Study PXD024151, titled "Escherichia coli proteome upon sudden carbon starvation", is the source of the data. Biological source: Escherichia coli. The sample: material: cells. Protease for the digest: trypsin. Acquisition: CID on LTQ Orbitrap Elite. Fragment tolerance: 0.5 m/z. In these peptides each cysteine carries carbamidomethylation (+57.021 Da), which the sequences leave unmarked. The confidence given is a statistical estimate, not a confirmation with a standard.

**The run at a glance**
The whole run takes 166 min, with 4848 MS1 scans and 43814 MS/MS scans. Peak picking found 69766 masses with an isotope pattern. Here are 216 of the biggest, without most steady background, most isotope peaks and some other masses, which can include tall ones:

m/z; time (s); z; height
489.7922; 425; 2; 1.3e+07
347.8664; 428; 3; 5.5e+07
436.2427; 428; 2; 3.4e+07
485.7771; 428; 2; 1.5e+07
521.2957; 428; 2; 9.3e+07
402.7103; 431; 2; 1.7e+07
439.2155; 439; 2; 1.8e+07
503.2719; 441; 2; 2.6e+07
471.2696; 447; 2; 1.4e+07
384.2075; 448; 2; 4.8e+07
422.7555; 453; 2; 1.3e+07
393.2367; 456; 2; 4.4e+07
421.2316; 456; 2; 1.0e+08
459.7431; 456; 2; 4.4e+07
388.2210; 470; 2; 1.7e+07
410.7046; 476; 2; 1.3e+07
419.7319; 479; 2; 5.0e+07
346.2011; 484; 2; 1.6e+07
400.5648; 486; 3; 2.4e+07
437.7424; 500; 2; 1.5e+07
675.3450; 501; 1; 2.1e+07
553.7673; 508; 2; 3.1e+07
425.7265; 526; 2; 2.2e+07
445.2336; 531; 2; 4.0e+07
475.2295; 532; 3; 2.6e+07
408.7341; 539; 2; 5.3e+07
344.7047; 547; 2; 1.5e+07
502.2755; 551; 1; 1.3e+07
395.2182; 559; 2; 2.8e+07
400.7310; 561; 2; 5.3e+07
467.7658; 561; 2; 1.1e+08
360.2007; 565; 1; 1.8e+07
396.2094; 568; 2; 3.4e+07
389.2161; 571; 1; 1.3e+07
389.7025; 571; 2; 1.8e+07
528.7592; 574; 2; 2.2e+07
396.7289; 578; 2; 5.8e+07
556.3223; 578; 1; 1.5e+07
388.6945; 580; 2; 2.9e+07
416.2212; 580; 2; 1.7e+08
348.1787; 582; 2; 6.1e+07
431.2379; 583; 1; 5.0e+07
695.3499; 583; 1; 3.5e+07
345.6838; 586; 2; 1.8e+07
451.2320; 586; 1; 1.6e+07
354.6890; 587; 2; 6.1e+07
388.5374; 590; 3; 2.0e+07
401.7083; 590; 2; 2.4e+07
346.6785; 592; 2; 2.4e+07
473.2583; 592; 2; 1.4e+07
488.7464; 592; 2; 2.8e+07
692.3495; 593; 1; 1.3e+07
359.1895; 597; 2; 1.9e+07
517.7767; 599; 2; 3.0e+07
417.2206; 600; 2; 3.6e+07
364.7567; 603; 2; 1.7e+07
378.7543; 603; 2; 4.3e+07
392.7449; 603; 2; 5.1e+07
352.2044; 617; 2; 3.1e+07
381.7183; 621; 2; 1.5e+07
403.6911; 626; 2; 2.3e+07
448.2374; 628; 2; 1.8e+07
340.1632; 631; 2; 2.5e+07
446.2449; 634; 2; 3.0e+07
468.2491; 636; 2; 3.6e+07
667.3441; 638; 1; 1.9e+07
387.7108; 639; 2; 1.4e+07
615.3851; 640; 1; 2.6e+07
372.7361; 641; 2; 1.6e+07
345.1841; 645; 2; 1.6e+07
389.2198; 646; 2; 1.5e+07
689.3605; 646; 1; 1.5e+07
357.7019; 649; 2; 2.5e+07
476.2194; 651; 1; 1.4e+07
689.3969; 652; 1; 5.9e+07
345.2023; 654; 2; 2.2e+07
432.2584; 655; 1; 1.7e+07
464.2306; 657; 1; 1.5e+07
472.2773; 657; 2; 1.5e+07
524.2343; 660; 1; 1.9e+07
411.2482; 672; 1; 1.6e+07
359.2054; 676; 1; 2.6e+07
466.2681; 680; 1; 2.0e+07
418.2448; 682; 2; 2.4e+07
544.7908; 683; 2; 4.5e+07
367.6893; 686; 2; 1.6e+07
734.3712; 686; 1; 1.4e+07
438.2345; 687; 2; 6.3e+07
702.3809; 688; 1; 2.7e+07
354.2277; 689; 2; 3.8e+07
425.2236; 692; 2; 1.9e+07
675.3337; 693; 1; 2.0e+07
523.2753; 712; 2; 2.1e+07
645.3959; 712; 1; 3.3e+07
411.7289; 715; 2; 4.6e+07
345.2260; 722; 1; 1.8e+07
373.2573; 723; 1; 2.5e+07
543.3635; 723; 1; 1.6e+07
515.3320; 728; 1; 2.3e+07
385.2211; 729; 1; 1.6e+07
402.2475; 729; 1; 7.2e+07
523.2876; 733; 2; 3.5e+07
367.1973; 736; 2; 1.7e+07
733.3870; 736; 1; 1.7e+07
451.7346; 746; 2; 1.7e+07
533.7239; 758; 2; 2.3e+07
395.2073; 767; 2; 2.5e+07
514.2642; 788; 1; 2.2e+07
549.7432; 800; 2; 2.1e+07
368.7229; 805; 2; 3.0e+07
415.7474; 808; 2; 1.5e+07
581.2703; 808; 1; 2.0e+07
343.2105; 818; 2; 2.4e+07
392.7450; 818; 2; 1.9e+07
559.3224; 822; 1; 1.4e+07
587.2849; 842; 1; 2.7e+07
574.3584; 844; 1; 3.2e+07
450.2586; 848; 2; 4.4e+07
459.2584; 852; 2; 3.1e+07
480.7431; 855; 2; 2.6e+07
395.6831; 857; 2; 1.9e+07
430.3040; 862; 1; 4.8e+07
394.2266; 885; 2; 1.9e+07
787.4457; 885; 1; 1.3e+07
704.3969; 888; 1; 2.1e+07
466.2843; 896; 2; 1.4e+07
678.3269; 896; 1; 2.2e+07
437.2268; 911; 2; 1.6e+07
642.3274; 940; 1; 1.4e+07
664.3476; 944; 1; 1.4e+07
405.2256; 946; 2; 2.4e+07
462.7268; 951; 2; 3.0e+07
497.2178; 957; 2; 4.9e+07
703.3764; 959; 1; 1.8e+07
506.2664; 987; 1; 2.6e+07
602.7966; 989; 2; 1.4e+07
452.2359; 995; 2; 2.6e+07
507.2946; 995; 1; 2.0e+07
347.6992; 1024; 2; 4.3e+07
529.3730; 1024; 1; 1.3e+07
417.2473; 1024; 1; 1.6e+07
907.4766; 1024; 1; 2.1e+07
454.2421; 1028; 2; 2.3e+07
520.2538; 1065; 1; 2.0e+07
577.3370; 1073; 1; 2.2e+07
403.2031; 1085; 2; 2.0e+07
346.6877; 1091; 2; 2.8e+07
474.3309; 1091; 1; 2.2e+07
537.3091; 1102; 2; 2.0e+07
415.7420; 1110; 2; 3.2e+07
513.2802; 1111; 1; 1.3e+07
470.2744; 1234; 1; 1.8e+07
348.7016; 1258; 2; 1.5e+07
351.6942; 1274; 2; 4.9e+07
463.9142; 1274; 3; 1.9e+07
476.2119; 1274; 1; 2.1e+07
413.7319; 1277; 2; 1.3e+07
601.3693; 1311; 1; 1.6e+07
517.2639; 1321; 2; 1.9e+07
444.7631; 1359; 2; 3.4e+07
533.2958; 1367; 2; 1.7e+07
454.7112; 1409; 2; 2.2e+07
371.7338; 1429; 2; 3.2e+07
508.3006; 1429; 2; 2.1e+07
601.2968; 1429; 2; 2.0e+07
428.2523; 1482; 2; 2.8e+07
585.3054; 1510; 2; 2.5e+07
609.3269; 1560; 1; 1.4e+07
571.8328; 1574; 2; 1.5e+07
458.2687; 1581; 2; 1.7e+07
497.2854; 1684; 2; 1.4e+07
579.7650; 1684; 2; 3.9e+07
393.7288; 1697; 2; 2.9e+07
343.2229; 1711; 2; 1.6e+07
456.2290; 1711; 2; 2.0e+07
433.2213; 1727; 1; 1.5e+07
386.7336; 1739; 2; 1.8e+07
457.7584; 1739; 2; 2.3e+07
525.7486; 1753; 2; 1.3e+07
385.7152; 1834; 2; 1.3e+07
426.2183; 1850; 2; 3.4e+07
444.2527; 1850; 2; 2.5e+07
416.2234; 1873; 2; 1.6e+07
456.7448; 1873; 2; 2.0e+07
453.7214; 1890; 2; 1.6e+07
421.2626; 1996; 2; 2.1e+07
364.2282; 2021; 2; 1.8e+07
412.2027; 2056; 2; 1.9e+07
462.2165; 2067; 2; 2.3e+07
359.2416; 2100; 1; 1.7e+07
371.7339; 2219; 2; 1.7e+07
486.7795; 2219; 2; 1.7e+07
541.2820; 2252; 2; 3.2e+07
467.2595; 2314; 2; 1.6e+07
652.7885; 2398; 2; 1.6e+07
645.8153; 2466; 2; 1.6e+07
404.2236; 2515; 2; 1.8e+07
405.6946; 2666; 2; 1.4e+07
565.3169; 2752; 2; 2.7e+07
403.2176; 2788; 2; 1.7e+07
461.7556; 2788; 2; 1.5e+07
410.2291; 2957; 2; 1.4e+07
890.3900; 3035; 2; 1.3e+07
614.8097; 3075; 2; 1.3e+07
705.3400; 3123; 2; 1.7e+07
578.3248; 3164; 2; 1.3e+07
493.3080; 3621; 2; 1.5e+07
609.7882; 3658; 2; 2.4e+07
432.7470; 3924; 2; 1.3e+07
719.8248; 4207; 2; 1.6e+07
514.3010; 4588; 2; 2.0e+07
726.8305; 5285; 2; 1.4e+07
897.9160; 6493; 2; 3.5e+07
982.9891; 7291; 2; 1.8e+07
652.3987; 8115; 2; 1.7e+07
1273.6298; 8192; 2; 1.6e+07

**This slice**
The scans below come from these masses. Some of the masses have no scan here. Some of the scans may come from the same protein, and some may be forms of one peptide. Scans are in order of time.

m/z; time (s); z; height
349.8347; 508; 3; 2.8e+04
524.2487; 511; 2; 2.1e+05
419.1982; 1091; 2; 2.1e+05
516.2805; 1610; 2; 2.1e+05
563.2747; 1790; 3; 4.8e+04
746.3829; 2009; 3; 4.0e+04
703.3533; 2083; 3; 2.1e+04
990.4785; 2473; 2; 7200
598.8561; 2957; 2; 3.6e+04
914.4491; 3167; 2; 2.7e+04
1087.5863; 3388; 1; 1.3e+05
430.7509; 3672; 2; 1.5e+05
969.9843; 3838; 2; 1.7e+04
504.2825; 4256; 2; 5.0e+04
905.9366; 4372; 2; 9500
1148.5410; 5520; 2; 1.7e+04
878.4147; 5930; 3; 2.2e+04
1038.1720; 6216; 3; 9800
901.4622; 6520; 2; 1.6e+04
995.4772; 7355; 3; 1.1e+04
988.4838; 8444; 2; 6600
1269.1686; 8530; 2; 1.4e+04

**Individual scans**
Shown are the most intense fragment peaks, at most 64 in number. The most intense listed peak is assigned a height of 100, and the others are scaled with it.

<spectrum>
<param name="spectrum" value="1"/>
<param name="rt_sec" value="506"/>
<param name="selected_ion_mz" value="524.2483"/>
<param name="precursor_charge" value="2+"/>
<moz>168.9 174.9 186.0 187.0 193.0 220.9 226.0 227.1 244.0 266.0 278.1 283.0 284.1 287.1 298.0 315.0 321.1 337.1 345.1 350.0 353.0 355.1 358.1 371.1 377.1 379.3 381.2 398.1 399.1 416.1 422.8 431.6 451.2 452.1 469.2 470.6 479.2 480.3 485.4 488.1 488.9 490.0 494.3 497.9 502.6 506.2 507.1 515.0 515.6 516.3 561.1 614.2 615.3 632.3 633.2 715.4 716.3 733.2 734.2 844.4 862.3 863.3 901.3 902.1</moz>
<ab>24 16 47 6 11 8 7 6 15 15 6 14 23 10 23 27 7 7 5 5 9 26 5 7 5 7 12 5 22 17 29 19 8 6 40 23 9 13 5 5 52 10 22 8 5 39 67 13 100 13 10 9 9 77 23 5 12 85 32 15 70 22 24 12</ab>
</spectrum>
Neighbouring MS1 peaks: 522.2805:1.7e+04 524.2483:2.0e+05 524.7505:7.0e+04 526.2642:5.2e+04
Explained peaks: 284.1 [y2], 355.1 [y3], 469.2 [y4], 632.3 [y5], 733.2 [y6], 862.3 [y7], 431.6 [y7^2+], 488.9 [y8^2+], 186.0 [b2], 315.0 [b3], 416.1 [b4], 901.3 [b8], 266.0 [y2-H2O], 337.1 [y3-H2O], 715.4 [y6-H2O], 716.3 [y6-NH3], 358.1 [y6-H2O^2+], 168.9 [b2-NH3], 298.0 [b3-NH3], 398.1 [b4-H2O], 399.1 [b4-NH3], 561.1 [b5-H2O], 287.1 [a3], 451.2 [y4-H2O or b8^2+], 515.6 [prec-H2O^2+], 633.2 [y5 13C], 734.2 [y6 13C], 863.3 [y7 13C], 902.1 [b8 13C]
Likeliest peptide: ANETYNAHK
Match probability: 0.99
Other possibilities: none in contention
From: Peptidoglycan D,D-transpeptidase MrdA (mrdA, P0AD67)

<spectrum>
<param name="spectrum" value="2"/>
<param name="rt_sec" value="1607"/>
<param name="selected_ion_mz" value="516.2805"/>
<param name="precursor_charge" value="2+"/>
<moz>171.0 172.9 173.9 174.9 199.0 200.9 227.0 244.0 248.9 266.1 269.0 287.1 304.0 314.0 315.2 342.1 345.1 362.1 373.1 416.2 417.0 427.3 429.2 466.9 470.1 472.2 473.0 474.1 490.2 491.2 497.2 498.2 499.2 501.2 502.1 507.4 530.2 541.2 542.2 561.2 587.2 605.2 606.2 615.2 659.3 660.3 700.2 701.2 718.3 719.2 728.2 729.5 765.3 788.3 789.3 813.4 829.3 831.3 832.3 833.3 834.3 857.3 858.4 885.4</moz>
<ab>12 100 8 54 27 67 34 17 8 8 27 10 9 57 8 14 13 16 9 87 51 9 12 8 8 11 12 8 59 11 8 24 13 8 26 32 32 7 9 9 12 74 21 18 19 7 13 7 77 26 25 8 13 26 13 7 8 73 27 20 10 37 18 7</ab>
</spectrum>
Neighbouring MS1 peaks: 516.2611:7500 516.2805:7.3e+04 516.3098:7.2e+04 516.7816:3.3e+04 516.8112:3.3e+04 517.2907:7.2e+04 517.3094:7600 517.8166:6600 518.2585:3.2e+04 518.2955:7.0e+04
Explained peaks: 174.9 [y1], 304.0 [y2], 530.2 [y4], 266.1 [y4^2+], 659.3 [y5], 788.3 [y6], 244.0 [b2], 373.1 [b3], 502.1 [b4], 615.2 [b5], 728.2 [b6], 857.3 [b7], 227.0 [b2-NH3], 345.1 [a3], 587.2 [a5], 700.2 [a6], 829.3 [a7], 507.4 [prec-H2O^2+], 660.3 [y5 13C], 789.3 [y6 13C], 858.4 [b7 13C]
Likeliest peptide: SREELIER
Match probability: 0.99
Other possibilities: none in contention
From: Ion-translocating oxidoreductase complex subunit C (rsxC, P77611)

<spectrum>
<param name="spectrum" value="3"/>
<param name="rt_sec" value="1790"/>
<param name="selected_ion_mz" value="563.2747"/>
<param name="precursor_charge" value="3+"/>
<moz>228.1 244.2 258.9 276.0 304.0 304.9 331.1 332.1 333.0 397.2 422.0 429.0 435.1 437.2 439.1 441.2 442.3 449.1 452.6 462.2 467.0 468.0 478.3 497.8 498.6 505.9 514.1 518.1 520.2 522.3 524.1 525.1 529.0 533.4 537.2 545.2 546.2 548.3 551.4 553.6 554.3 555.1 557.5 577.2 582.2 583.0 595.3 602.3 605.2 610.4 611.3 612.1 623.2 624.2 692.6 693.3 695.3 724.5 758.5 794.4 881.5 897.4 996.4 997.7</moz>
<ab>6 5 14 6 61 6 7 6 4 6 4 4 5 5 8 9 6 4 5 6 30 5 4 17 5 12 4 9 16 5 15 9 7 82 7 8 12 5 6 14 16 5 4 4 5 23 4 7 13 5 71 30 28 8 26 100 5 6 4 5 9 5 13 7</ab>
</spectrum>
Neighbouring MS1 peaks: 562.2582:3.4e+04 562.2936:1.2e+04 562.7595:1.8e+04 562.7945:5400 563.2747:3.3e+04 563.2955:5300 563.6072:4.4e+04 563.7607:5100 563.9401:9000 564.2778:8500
Explained peaks: 724.5 [y7], 441.2 [y8^2+], 497.8 [y9^2+], 533.4 [y10^2+], 583.0 [y11^2+], 611.3 [y12^2+], 693.3 [y13^2+], 758.5 [y14^2+], 304.0 [b3], 467.0 [b4], 524.1 [b5], 623.2 [b6], 449.1 [b4-H2O], 605.2 [b6-H2O], 276.0 [a3], 505.9 [y14^3+ or b5-H2O], 468.0 [b4 13C], 624.2 [b6 13C]
Likeliest peptide: DGMYGVANRPNGTAHK
Match probability: 0.99
Other possibilities: none in contention
From: Peptidoglycan D,D-transpeptidase MrdA (mrdA, P0AD67)

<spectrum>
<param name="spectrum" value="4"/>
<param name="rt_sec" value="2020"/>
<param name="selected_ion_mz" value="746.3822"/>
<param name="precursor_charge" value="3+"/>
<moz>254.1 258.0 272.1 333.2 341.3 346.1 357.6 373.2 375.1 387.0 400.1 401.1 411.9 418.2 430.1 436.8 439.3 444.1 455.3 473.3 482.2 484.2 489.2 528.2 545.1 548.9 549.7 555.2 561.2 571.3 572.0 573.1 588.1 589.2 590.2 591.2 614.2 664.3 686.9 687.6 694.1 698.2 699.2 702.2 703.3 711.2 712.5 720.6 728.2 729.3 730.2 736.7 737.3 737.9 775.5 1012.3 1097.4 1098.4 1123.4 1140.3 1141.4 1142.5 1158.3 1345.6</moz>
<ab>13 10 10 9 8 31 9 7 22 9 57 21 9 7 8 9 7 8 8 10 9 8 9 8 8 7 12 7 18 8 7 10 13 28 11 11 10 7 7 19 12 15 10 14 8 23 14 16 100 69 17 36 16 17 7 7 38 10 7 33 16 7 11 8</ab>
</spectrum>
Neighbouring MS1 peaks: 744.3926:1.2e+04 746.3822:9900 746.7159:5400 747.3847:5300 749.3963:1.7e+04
Explained peaks: 400.1 [y3], 258.0 [y4^2+], 614.2 [y5], 1097.4 [y9], 549.7 [y9^2+], 1140.3 [b10], 571.3 [b10^2+], 482.2 [b4-NH3], 737.3 [b6-H2O], 1123.4 [b10-NH3], 401.1 [y3 13C], 1098.4 [y9 13C], 1141.4 [b10 13C]
Likeliest peptide: KLEQQQANAEPEEQVDPRK
Match probability: 0.60
Other possibilities: none in contention
From: Ion-translocating oxidoreductase complex subunit C (rsxC, P77611), if the peptide is right

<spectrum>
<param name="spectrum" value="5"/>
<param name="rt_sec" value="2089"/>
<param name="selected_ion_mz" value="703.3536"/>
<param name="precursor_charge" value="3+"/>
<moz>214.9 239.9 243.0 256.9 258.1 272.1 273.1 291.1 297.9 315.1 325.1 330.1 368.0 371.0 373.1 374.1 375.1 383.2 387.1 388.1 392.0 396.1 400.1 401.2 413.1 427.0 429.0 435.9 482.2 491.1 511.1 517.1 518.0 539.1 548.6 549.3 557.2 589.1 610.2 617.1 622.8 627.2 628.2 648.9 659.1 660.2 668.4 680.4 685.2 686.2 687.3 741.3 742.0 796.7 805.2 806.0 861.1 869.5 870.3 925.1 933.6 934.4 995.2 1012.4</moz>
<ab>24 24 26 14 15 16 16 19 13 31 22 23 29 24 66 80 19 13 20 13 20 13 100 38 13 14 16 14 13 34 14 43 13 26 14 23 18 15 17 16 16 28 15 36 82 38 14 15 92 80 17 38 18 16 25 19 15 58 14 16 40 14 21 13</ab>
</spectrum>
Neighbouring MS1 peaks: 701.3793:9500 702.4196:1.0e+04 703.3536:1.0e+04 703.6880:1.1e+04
Explained peaks: 400.1 [y3], 258.1 [y4^2+], 548.6 [y9^2+], 648.9 [y11^2+], 741.3 [y13^2+], 805.2 [y14^2+], 869.5 [y15^2+], 933.6 [y16^2+], 622.8 [y16^3+], 243.0 [b2], 371.0 [b3], 627.2 [b5], 1012.4 [b9], 482.2 [b4-NH3], 610.2 [b5-NH3], 401.2 [y3 13C], 628.2 [b5 13C]
Likeliest peptide: LEQQQANAEPEQQVDPRK
Match probability: 0.99
Other possibilities: none in contention
From: Ion-translocating oxidoreductase complex subunit C (rsxC, P77611)

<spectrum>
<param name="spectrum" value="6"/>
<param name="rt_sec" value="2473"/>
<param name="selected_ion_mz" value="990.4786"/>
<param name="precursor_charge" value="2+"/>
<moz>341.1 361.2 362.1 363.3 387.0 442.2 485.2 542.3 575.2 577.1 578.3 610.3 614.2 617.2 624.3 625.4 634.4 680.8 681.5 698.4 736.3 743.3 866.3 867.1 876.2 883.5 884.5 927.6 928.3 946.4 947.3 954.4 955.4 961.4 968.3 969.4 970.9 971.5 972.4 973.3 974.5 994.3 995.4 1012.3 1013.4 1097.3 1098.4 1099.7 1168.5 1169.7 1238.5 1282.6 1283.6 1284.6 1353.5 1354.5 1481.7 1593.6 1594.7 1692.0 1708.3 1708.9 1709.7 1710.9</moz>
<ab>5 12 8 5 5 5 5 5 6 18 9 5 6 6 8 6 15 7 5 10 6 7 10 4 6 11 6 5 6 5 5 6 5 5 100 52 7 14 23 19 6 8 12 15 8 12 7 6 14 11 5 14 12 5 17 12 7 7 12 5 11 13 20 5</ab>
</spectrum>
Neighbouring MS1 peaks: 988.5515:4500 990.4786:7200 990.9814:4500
Explained peaks: 387.0 [y3], 614.2 [y5], 968.3 [y8], 1097.3 [y9], 1168.5 [y10], 1282.6 [y11], 1353.5 [y12], 1481.7 [y13], 698.4 [b6], 883.5 [b8], 1012.3 [b9], 1238.5 [b11], 1593.6 [b14], 1708.9 [b15], 610.3 [b5-NH3], 866.3 [b8-NH3], 994.3 [b9-H2O], 995.4 [b9-NH3], 867.1 [b8-NH3 13C], 884.5 [b8 13C], 969.4 [y8 13C], 1013.4 [b9 13C], 1098.4 [y9 13C], 1169.7 [y10 13C], 1283.6 [y11 13C], 1354.5 [y12 13C]
Likeliest peptide: LEQQQANAEPEQQVDPR
Match probability: 0.99
Other possibilities: none in contention
From: Ion-translocating oxidoreductase complex subunit C (rsxC, P77611)

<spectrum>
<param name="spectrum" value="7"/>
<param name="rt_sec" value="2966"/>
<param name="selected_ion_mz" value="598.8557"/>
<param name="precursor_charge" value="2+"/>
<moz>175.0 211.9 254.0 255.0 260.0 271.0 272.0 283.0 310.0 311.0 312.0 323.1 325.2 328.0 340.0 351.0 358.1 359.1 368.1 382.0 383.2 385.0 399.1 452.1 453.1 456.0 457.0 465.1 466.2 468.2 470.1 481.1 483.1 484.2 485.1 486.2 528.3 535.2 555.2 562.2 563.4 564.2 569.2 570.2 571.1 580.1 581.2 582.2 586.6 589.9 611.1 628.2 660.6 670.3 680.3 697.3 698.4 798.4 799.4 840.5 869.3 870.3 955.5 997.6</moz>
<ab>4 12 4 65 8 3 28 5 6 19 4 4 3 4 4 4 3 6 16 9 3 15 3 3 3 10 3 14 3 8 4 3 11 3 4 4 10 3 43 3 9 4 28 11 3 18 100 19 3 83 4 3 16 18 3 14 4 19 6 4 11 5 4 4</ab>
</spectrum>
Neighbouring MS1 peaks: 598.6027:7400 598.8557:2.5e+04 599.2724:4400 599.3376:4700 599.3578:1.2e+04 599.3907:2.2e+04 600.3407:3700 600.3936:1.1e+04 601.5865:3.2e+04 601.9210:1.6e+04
Explained peaks: 260.0 [y2], 359.1 [y3], 569.2 [y5], 697.3 [y6], 798.4 [y7], 869.3 [y8], 997.6 [y9], 328.0 [b3], 399.1 [b4], 628.2 [b6], 680.3 [y6-NH3], 310.0 [b3-H2O], 311.0 [b3-NH3], 382.0 [b4-NH3], 483.1 [b5-NH3], 611.1 [b6-NH3], 589.9 [prec-H2O^2+], 383.2 [b4-NH3 13C], 484.2 [b5-NH3 13C], 570.2 [y5 13C], 698.4 [y6 13C], 799.4 [y7 13C], 870.3 [y8 13C]
Likeliest peptide: QAQATQPIVIK
Match probability: 0.99
Other possibilities: none in contention
From: Ion-translocating oxidoreductase complex subunit C (rsxC, P77611)

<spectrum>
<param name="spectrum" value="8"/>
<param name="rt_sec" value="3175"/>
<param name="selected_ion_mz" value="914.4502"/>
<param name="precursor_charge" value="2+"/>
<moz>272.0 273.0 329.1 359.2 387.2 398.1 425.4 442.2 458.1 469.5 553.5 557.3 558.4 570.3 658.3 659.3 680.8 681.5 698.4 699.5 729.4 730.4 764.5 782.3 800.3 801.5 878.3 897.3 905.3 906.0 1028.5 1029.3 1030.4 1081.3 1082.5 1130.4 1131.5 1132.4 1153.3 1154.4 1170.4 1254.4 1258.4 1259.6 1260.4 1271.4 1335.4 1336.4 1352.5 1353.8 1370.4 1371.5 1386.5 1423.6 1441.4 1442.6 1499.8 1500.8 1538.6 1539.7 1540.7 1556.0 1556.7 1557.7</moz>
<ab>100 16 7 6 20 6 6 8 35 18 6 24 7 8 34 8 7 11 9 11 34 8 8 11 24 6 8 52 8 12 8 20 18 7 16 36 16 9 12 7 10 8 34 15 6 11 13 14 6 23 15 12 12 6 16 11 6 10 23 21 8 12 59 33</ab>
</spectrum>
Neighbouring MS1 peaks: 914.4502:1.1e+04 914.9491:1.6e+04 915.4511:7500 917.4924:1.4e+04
Explained peaks: 272.0 [y2], 387.2 [y3], 458.1 [y4], 557.3 [y5], 658.3 [y6], 729.4 [y7], 800.3 [y8], 1029.3 [y10], 1130.4 [y11], 1258.4 [y12], 1386.5 [y13], 1499.8 [y14], 329.1 [b3], 442.2 [b4], 570.3 [b5], 698.4 [b6], 1028.5 [b9], 1170.4 [b11], 1271.4 [b12], 1370.4 [b13], 1441.4 [b14], 1556.7 [b15], 782.3 [b7-NH3], 1081.3 [b10-H2O], 1082.5 [b10-NH3], 1153.3 [b11-NH3], 1254.4 [b12-NH3], 1352.5 [b13-H2O], 1423.6 [b14-H2O], 1538.6 [b15-H2O], 905.3 [prec-H2O^2+], 558.4 [y5 13C], 659.3 [y6 13C], 730.4 [y7 13C], 1131.5 [y11 13C], 1154.4 [b11-NH3 13C], 1259.6 [y12 13C], 1371.5 [b13 13C], 1539.7 [b15-H2O 13C], 1557.7 [b15 13C]
Likeliest peptide: QAELQQTNDAATVADPR
Match probability: 0.99
Other possibilities: none in contention
From: Ion-translocating oxidoreductase complex subunit C (rsxC, P77611)

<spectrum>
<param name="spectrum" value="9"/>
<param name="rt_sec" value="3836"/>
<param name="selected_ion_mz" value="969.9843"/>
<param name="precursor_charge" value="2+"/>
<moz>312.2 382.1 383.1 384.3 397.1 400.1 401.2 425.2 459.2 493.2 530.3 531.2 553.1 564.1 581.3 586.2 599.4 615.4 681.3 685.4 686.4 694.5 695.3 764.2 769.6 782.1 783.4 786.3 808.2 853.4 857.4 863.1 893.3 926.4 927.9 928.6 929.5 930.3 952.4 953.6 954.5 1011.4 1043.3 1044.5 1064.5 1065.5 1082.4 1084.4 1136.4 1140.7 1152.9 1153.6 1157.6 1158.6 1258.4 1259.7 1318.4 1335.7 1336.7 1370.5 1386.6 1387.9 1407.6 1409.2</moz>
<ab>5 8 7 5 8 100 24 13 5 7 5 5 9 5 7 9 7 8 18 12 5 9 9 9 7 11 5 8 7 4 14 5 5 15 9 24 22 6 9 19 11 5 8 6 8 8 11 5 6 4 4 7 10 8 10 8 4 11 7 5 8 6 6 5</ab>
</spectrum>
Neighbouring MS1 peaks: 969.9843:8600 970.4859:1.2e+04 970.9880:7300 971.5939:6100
Explained peaks: 400.1 [y3], 586.2 [y5], 685.4 [y6], 786.3 [y7], 857.4 [y8], 928.6 [y9], 1043.3 [y10], 1157.6 [y11], 1258.4 [y12], 1386.6 [y13], 425.2 [b4], 553.1 [b5], 681.3 [b6], 782.1 [b7], 1011.4 [b9], 1082.4 [b10], 1153.6 [b11], 382.1 [y3-H2O], 764.2 [b7-H2O], 1064.5 [b10-H2O], 1065.5 [b10-NH3], 1136.4 [b11-NH3], 1335.7 [b13-H2O], 1407.6 [b14-NH3], 397.1 [a4], 401.2 [y3 13C], 686.4 [y6 13C], 1044.5 [y10 13C], 1158.6 [y11 13C], 1336.7 [b13-H2O 13C]
Likeliest peptide: (pyro)-QAELQQTNDAATVADPRK
Match probability: 0.99
Other possibilities: none in contention
From: Ion-translocating oxidoreductase complex subunit C (rsxC, P77611)

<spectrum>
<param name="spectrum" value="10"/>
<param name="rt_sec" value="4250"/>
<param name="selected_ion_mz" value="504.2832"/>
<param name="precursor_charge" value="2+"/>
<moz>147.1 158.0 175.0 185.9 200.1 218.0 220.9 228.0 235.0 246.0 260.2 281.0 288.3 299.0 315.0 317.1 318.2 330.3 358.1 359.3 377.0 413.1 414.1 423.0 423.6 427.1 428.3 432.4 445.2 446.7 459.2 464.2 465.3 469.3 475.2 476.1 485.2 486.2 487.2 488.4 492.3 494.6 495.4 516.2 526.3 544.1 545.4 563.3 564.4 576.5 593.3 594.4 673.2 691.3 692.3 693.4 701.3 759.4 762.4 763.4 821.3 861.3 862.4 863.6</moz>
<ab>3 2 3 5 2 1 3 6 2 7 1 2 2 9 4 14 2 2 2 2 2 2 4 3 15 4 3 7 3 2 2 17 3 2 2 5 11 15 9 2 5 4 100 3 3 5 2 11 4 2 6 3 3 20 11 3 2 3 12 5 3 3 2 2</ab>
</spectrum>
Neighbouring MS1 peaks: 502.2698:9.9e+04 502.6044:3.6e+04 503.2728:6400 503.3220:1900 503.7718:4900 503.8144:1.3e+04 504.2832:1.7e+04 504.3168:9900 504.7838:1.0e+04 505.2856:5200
Explained peaks: 147.1 [y1], 464.2 [y4], 563.3 [y5], 762.4 [y7], 246.0 [b3], 445.2 [b5], 544.1 [b6], 861.3 [b9], 228.0 [b3-H2O], 299.0 [b4-H2O], 427.1 [b5-H2O], 218.0 [a3], 516.2 [a6], 317.1 [y3 or b4], 691.3 [y6 or b7], 495.4 [prec-H2O^2+], 465.3 [y4 13C], 564.4 [y5 13C], 763.4 [y7 13C]
Likeliest peptide: SGTAQVFGLK
Match probability: 0.99
Other possibilities: none in contention
From: Peptidoglycan D,D-transpeptidase MrdA (mrdA, P0AD67)

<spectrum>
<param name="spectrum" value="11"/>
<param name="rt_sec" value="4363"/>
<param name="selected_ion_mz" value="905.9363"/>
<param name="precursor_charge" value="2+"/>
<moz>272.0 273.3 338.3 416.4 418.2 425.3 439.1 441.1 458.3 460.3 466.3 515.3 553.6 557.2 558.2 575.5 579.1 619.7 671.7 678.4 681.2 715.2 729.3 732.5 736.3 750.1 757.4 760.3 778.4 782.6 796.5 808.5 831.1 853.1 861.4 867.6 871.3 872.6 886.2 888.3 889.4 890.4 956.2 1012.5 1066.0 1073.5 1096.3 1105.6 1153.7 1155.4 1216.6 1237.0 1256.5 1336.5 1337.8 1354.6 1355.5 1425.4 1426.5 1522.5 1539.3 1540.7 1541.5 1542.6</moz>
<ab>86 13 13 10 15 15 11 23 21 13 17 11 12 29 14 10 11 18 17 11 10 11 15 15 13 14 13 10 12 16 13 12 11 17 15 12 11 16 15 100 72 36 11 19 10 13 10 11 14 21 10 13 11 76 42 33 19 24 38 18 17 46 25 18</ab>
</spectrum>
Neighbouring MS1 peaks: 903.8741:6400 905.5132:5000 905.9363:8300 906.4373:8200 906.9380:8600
Against scan 8, this peptide measures about 17.03 Da lighter. Recurring here: that scan's y2, y5 and y7. Moved by the same mass: scan 8's b4 to 425.3, b6 to 681.2.
Explained peaks: 272.0 [y2], 557.2 [y5], 729.3 [y7], 515.3 [y10^2+], 425.3 [b4], 681.2 [b6], 441.1 [y4-NH3], 1336.5 [b13-NH3], 1522.5 [b15-NH3], 458.3 [y4 or y9^2+], 558.2 [y5 13C]
Likeliest peptide: (pyro)-QAELQQTNDAATVADPR
Match probability: 0.99
Other possibilities: none in contention
From: Ion-translocating oxidoreductase complex subunit C (rsxC, P77611)

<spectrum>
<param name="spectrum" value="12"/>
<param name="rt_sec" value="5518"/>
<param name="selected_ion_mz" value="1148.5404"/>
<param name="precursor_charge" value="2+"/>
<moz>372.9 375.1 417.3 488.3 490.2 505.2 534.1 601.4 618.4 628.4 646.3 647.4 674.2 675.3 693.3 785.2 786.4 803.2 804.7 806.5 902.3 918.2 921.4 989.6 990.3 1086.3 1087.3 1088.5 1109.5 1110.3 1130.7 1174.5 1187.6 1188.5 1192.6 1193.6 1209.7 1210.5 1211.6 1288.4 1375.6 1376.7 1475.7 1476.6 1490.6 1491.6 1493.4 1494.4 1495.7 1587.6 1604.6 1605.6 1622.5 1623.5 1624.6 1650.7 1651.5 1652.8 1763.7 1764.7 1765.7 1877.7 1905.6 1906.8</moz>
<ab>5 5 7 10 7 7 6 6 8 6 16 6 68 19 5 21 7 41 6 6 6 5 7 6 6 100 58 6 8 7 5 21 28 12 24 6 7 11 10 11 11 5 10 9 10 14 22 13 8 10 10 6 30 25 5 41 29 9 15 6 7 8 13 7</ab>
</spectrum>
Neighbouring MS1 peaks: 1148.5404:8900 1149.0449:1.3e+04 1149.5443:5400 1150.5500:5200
Explained peaks: 490.2 [y4], 674.2 [y6], 803.2 [y7], 902.3 [y8], 989.6 [y9], 1086.3 [y10], 1187.6 [y11], 1288.4 [y12], 1375.6 [y13], 1490.6 [y14], 1650.7 [y15], 1763.7 [y16], 646.3 [b7], 921.4 [b9], 1109.5 [b11], 1210.5 [b12], 1493.4 [b15], 1622.5 [b16], 1905.6 [b19], 372.9 [y3-H2O], 785.2 [y7-H2O], 990.3 [b10-H2O], 1192.6 [b12-H2O], 1475.7 [b15-H2O], 1604.6 [b16-H2O], 505.2 [a6], 618.4 [a7], 1877.7 [a19], 647.4 [b7 13C], 675.3 [y6 13C], 786.4 [y7-H2O 13C], 1087.3 [y10 13C], 1110.3 [b11 13C], 1188.5 [y11 13C], 1193.6 [b12-H2O 13C], 1211.6 [b12 13C], 1376.7 [y13 13C], 1476.6 [b15-H2O 13C], 1494.4 [b15 13C], 1605.6 [b16-H2O 13C], 1623.5 [b16 13C], 1651.5 [y15 13C], 1764.7 [y16 13C], 1906.8 [b19 13C]
Likeliest peptide: AYGGALICDSTTPSVEPSVEDK
Match probability: 0.99
Other possibilities: none in contention
From: Putative aga operon transcriptional repressor (agaR, P0ACK4)

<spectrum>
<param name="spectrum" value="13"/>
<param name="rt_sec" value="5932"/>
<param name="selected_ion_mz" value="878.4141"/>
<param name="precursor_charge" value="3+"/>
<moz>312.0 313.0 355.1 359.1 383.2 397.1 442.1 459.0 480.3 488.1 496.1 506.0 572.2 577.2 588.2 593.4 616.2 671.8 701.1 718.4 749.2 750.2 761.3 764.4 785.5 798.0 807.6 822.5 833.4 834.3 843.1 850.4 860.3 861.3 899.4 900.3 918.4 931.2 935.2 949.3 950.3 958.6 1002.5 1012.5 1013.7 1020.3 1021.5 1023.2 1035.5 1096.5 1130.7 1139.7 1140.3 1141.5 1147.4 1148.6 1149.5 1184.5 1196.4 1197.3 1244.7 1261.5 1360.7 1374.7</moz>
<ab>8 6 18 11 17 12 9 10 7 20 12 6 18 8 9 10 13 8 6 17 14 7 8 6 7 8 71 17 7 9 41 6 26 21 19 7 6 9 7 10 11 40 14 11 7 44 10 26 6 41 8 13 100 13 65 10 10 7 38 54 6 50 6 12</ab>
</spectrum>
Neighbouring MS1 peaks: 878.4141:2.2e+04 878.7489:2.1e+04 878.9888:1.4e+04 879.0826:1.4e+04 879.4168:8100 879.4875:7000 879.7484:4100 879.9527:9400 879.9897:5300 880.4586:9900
Explained peaks: 359.1 [y3], 488.1 [y4], 807.6 [y14^2+], 843.1 [y15^2+], 958.6 [y17^2+], 1023.2 [y18^2+], 1096.5 [y19^2+], 1140.3 [y20^2+], 1196.4 [y21^2+], 355.1 [b3], 442.1 [b4], 718.4 [b6], 949.3 [b8], 1020.3 [b9], 572.2 [b5-NH3], 860.3 [b7-H2O], 931.2 [b8-H2O], 1002.5 [b9-H2O], 850.4 [a7], 1021.5 [b9 13C]
Likeliest peptide: LQISFECAAPEVDETPRSDESPR
Match probability: 0.90
Other possibilities: none in contention
From: 7-methyl-GTP pyrophosphatase (yceF, P0A729)

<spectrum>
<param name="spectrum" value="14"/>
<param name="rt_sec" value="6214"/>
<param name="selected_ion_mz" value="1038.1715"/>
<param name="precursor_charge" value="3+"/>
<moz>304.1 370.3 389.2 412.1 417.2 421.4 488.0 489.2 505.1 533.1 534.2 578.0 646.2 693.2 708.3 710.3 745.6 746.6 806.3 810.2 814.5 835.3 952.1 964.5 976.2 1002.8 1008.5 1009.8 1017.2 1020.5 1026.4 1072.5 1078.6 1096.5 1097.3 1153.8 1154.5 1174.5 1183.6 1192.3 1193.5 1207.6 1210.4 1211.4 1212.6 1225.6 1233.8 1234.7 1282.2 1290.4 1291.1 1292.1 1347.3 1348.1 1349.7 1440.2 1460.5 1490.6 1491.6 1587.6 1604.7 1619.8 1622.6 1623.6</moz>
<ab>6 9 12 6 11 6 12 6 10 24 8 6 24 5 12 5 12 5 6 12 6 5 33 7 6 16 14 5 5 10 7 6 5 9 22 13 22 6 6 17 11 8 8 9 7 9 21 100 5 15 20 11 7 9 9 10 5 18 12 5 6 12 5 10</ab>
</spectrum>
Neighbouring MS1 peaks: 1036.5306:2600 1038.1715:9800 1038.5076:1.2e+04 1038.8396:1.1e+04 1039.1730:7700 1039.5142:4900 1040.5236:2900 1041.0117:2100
Against scan 12, this peptide measures about 816.43 Da heavier. The peaks in common include scan 12's b7, b12 and b16. Shifted by that mass: that scan's y6 to 1490.6 (y14 here), y7 to 1619.8 (y15 here).
Explained peaks: 835.3 [y8], 1078.6 [y10], 1207.6 [y11], 1490.6 [y14], 1619.8 [y15], 810.2 [y15^2+], 952.1 [y18^2+], 1002.8 [y19^2+], 1096.5 [y21^2+], 1154.5 [y22^2+], 1233.8 [y23^2+], 1290.4 [y24^2+], 1347.3 [y25^2+], 533.1 [b6], 646.2 [b7], 806.3 [b8], 1210.4 [b12], 1622.6 [b16], 1192.3 [b12-H2O], 1604.7 [b16-H2O], 505.1 [a6 or b10^2+], 1008.5 [b10 or y29-H2O^3+], 534.2 [b6 13C], 1491.6 [y14 13C]
Likeliest peptide: AYGGALICDSTTPSVEPSVEDKSALNTAMK
Match probability: 0.90
Other possibilities: none in contention
From: Putative aga operon transcriptional repressor (agaR, P0ACK4)

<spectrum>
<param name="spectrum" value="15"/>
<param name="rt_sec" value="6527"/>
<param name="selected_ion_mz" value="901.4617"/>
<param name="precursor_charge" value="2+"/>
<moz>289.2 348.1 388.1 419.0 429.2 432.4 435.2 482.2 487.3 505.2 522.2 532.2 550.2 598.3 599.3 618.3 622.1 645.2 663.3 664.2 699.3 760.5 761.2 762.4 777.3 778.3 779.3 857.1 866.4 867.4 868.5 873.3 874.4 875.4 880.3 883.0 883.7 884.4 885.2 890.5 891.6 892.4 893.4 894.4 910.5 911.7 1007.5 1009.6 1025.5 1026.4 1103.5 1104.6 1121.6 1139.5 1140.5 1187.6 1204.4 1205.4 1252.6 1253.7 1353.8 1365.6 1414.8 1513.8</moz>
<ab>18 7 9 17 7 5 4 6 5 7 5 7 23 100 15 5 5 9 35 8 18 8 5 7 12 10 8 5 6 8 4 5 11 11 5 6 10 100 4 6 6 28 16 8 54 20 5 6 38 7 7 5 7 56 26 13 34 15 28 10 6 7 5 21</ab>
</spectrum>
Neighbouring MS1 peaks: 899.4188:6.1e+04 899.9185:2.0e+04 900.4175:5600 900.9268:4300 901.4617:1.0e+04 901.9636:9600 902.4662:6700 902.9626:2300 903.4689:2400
Explained peaks: 289.2 [y2], 388.1 [y3], 598.3 [y5], 699.3 [y6], 910.5 [y8], 1025.5 [y9], 1139.5 [y10], 1252.6 [y11], 1365.6 [y12], 762.4 [y14^2+], 550.2 [b5], 663.3 [b6], 777.3 [b7], 1103.5 [b10], 1204.4 [b11], 1414.8 [b13], 1513.8 [b14], 1007.5 [y9-H2O], 1121.6 [y10-H2O], 348.1 [b3-H2O], 419.0 [b4-H2O], 532.2 [b5-H2O], 645.2 [b6-H2O], 874.4 [b8-H2O], 522.2 [a5], 599.3 [y5 13C], 664.2 [b6 13C], 1026.4 [y9 13C], 1104.6 [b10 13C], 1140.5 [y10 13C], 1205.4 [b11 13C], 1253.7 [y11 13C]
Likeliest peptide: DYSALLNDPNTPLVNR
Match probability: 0.99
Other possibilities: none in contention
From: Peptidoglycan D,D-transpeptidase MrdA (mrdA, P0AD67)

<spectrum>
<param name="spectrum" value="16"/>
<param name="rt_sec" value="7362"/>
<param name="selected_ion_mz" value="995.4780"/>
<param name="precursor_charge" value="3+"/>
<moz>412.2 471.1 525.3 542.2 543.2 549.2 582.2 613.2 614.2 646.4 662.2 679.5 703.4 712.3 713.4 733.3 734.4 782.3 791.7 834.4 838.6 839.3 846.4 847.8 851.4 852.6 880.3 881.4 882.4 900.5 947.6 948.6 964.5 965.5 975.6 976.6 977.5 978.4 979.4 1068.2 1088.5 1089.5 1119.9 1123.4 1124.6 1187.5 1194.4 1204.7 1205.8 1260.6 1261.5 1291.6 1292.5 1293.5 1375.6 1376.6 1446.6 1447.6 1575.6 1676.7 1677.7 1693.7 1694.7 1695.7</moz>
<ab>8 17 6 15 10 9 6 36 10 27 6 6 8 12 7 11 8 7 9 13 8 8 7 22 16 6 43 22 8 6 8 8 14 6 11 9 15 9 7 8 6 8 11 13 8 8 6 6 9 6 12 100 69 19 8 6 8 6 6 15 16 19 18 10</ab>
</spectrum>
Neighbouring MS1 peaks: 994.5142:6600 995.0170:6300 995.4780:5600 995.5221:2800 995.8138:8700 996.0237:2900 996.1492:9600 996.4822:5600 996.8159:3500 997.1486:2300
Explained peaks: 471.1 [y4], 542.2 [y5], 613.2 [y6], 712.3 [y7], 880.3 [y9], 1123.4 [y11], 1194.4 [y12], 1291.6 [y13], 646.4 [y13^2+], 851.4 [b7], 964.5 [b8], 733.3 [b13^2+], 1693.7 [b15], 847.8 [b15^2+], 834.4 [b7-NH3], 1676.7 [b15-NH3], 614.2 [y6 13C], 713.4 [y7 13C], 881.4 [y9 13C], 965.5 [b8 13C], 1124.6 [y11 13C], 1292.5 [y13 13C], 1677.7 [b15-NH3 13C], 1694.7 [b15 13C]
Likeliest peptide: QILDHIMLGDNNTDLPAENPAVAAAEDH
Match probability: 0.90
Other possibilities: none in contention
From: Peptidoglycan D,D-transpeptidase MrdA (mrdA, P0AD67)

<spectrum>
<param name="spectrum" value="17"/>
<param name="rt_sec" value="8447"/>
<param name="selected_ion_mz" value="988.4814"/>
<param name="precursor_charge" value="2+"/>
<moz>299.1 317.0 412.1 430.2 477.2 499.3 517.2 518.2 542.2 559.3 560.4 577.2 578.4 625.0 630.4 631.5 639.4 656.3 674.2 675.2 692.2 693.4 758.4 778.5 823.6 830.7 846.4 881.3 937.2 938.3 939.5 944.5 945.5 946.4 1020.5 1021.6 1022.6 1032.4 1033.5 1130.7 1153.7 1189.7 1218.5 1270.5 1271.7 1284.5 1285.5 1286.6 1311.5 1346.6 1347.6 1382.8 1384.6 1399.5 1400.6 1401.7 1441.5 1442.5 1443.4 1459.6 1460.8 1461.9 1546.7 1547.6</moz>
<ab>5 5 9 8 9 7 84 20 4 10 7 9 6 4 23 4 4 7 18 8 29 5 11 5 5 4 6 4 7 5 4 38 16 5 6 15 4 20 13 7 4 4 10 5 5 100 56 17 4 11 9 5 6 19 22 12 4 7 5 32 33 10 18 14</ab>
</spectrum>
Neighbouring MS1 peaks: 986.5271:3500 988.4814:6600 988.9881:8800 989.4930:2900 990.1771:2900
Explained peaks: 517.2 [y5], 630.4 [y6], 758.4 [y7], 944.5 [y8], 1130.7 [y9], 1284.5 [y11], 1399.5 [y12], 1546.7 [y13], 317.0 [b3], 430.2 [b4], 577.2 [b5], 692.2 [b6], 846.4 [b8], 1032.4 [b9], 1218.5 [b10], 1346.6 [b11], 1459.6 [b12], 499.3 [y5-H2O], 299.1 [b3-H2O], 412.1 [b4-H2O], 559.3 [b5-H2O], 674.2 [b6-H2O], 1441.5 [b12-H2O], 518.2 [y5 13C], 631.5 [y6 13C], 693.4 [b6 13C], 945.5 [y8 13C], 1033.5 [b9 13C], 1285.5 [y11 13C], 1347.6 [b11 13C], 1460.8 [b12 13C], 1547.6 [y13 13C]
Likeliest peptide: NTTLFDPGWWQLPGSEK
Match probability: 0.99
Other possibilities: none in contention
From: Peptidoglycan D,D-transpeptidase MrdA (mrdA, P0AD67)

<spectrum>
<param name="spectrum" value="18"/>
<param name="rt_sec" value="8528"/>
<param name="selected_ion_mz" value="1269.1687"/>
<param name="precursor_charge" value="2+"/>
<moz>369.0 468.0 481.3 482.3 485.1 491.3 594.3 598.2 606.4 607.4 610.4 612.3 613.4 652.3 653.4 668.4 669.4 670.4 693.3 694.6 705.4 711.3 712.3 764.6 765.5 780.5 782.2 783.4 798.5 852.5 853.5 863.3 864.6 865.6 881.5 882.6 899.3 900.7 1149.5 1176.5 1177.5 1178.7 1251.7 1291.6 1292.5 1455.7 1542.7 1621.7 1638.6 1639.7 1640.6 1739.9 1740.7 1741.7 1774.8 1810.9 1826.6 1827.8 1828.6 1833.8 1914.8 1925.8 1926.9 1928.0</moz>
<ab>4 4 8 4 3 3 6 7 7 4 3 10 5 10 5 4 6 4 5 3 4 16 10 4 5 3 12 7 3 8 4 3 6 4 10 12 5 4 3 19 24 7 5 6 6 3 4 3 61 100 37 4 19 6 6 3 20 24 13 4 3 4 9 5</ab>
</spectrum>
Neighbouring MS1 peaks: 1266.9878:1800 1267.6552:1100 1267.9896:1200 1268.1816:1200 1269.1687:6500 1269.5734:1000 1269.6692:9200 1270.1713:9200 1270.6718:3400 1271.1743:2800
Explained peaks: 491.3 [y5], 606.4 [y6], 705.4 [y7], 852.5 [y8], 1176.5 [y11], 1291.6 [y12], 1638.6 [y15], 1739.9 [y16], 1826.6 [y17], 1925.8 [y18], 612.3 [b7], 711.3 [b8], 798.5 [b9], 899.3 [b10], 1621.7 [y15-NH3], 481.3 [b6-H2O], 594.3 [b7-H2O], 693.3 [b8-H2O], 780.5 [b9-H2O], 881.5 [b10-H2O], 1914.8 [b19-NH3], 613.4 [b7 13C], 853.5 [y8 13C], 1292.5 [y12 13C]
Likeliest peptide: TGGVLALVSTPSYDPNLFVDGISSK
Match probability: 0.90
Other possibilities: none in contention
From: Peptidoglycan D,D-transpeptidase MrdA (mrdA, P0AD67)

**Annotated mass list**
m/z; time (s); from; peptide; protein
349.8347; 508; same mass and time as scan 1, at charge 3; ANETYNAHK; mrdA
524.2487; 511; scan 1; ANETYNAHK; mrdA
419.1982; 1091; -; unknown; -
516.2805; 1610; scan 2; SREELIER; rsxC
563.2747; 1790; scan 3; DGMYGVANRPNGTAHK; mrdA
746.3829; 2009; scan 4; KLEQQQANAEPEEQVDPRK (uncertain); rsxC, if the peptide is right
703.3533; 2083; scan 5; LEQQQANAEPEQQVDPRK; rsxC
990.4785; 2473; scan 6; LEQQQANAEPEQQVDPR; rsxC
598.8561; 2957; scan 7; QAQATQPIVIK; rsxC
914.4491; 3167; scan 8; QAELQQTNDAATVADPR; rsxC
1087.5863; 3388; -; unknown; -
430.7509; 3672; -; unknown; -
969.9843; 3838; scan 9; (pyro)-QAELQQTNDAATVADPRK; rsxC
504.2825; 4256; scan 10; SGTAQVFGLK; mrdA
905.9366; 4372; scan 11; (pyro)-QAELQQTNDAATVADPR; rsxC
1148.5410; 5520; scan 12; AYGGALICDSTTPSVEPSVEDK; agaR
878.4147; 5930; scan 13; LQISFECAAPEVDETPRSDESPR; yceF
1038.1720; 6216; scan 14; AYGGALICDSTTPSVEPSVEDKSALNTAMK; agaR
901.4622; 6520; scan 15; DYSALLNDPNTPLVNR; mrdA
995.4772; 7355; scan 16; QILDHIMLGDNNTDLPAENPAVAAAEDH; mrdA
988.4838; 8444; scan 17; NTTLFDPGWWQLPGSEK; mrdA
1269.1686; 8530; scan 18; TGGVLALVSTPSYDPNLFVDGISSK; mrdA

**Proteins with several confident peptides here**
- Scans 1, 3, 10, 15, 16, 17 and 18: 7 peptides of Peptidoglycan D,D-transpeptidase MrdA (mrdA, P0AD67). These scans cover residues 280-320, 349-365, 517-532, 545-563 and 606-633 of its 633 residues.
- Scans 2, 5, 6, 7, 8, 9 and 11: 6 peptides of Ion-translocating oxidoreductase complex subunit C (rsxC, P77611). These scans cover residues 131-138, 504-514, 539-556 and 571-588 of its 740 residues. Scan 4 may belong here too.
- Scans 12 and 14: 2 peptides of Putative aga operon transcriptional repressor (agaR, P0ACK4). These scans cover residues 64-93 of its 269 residues.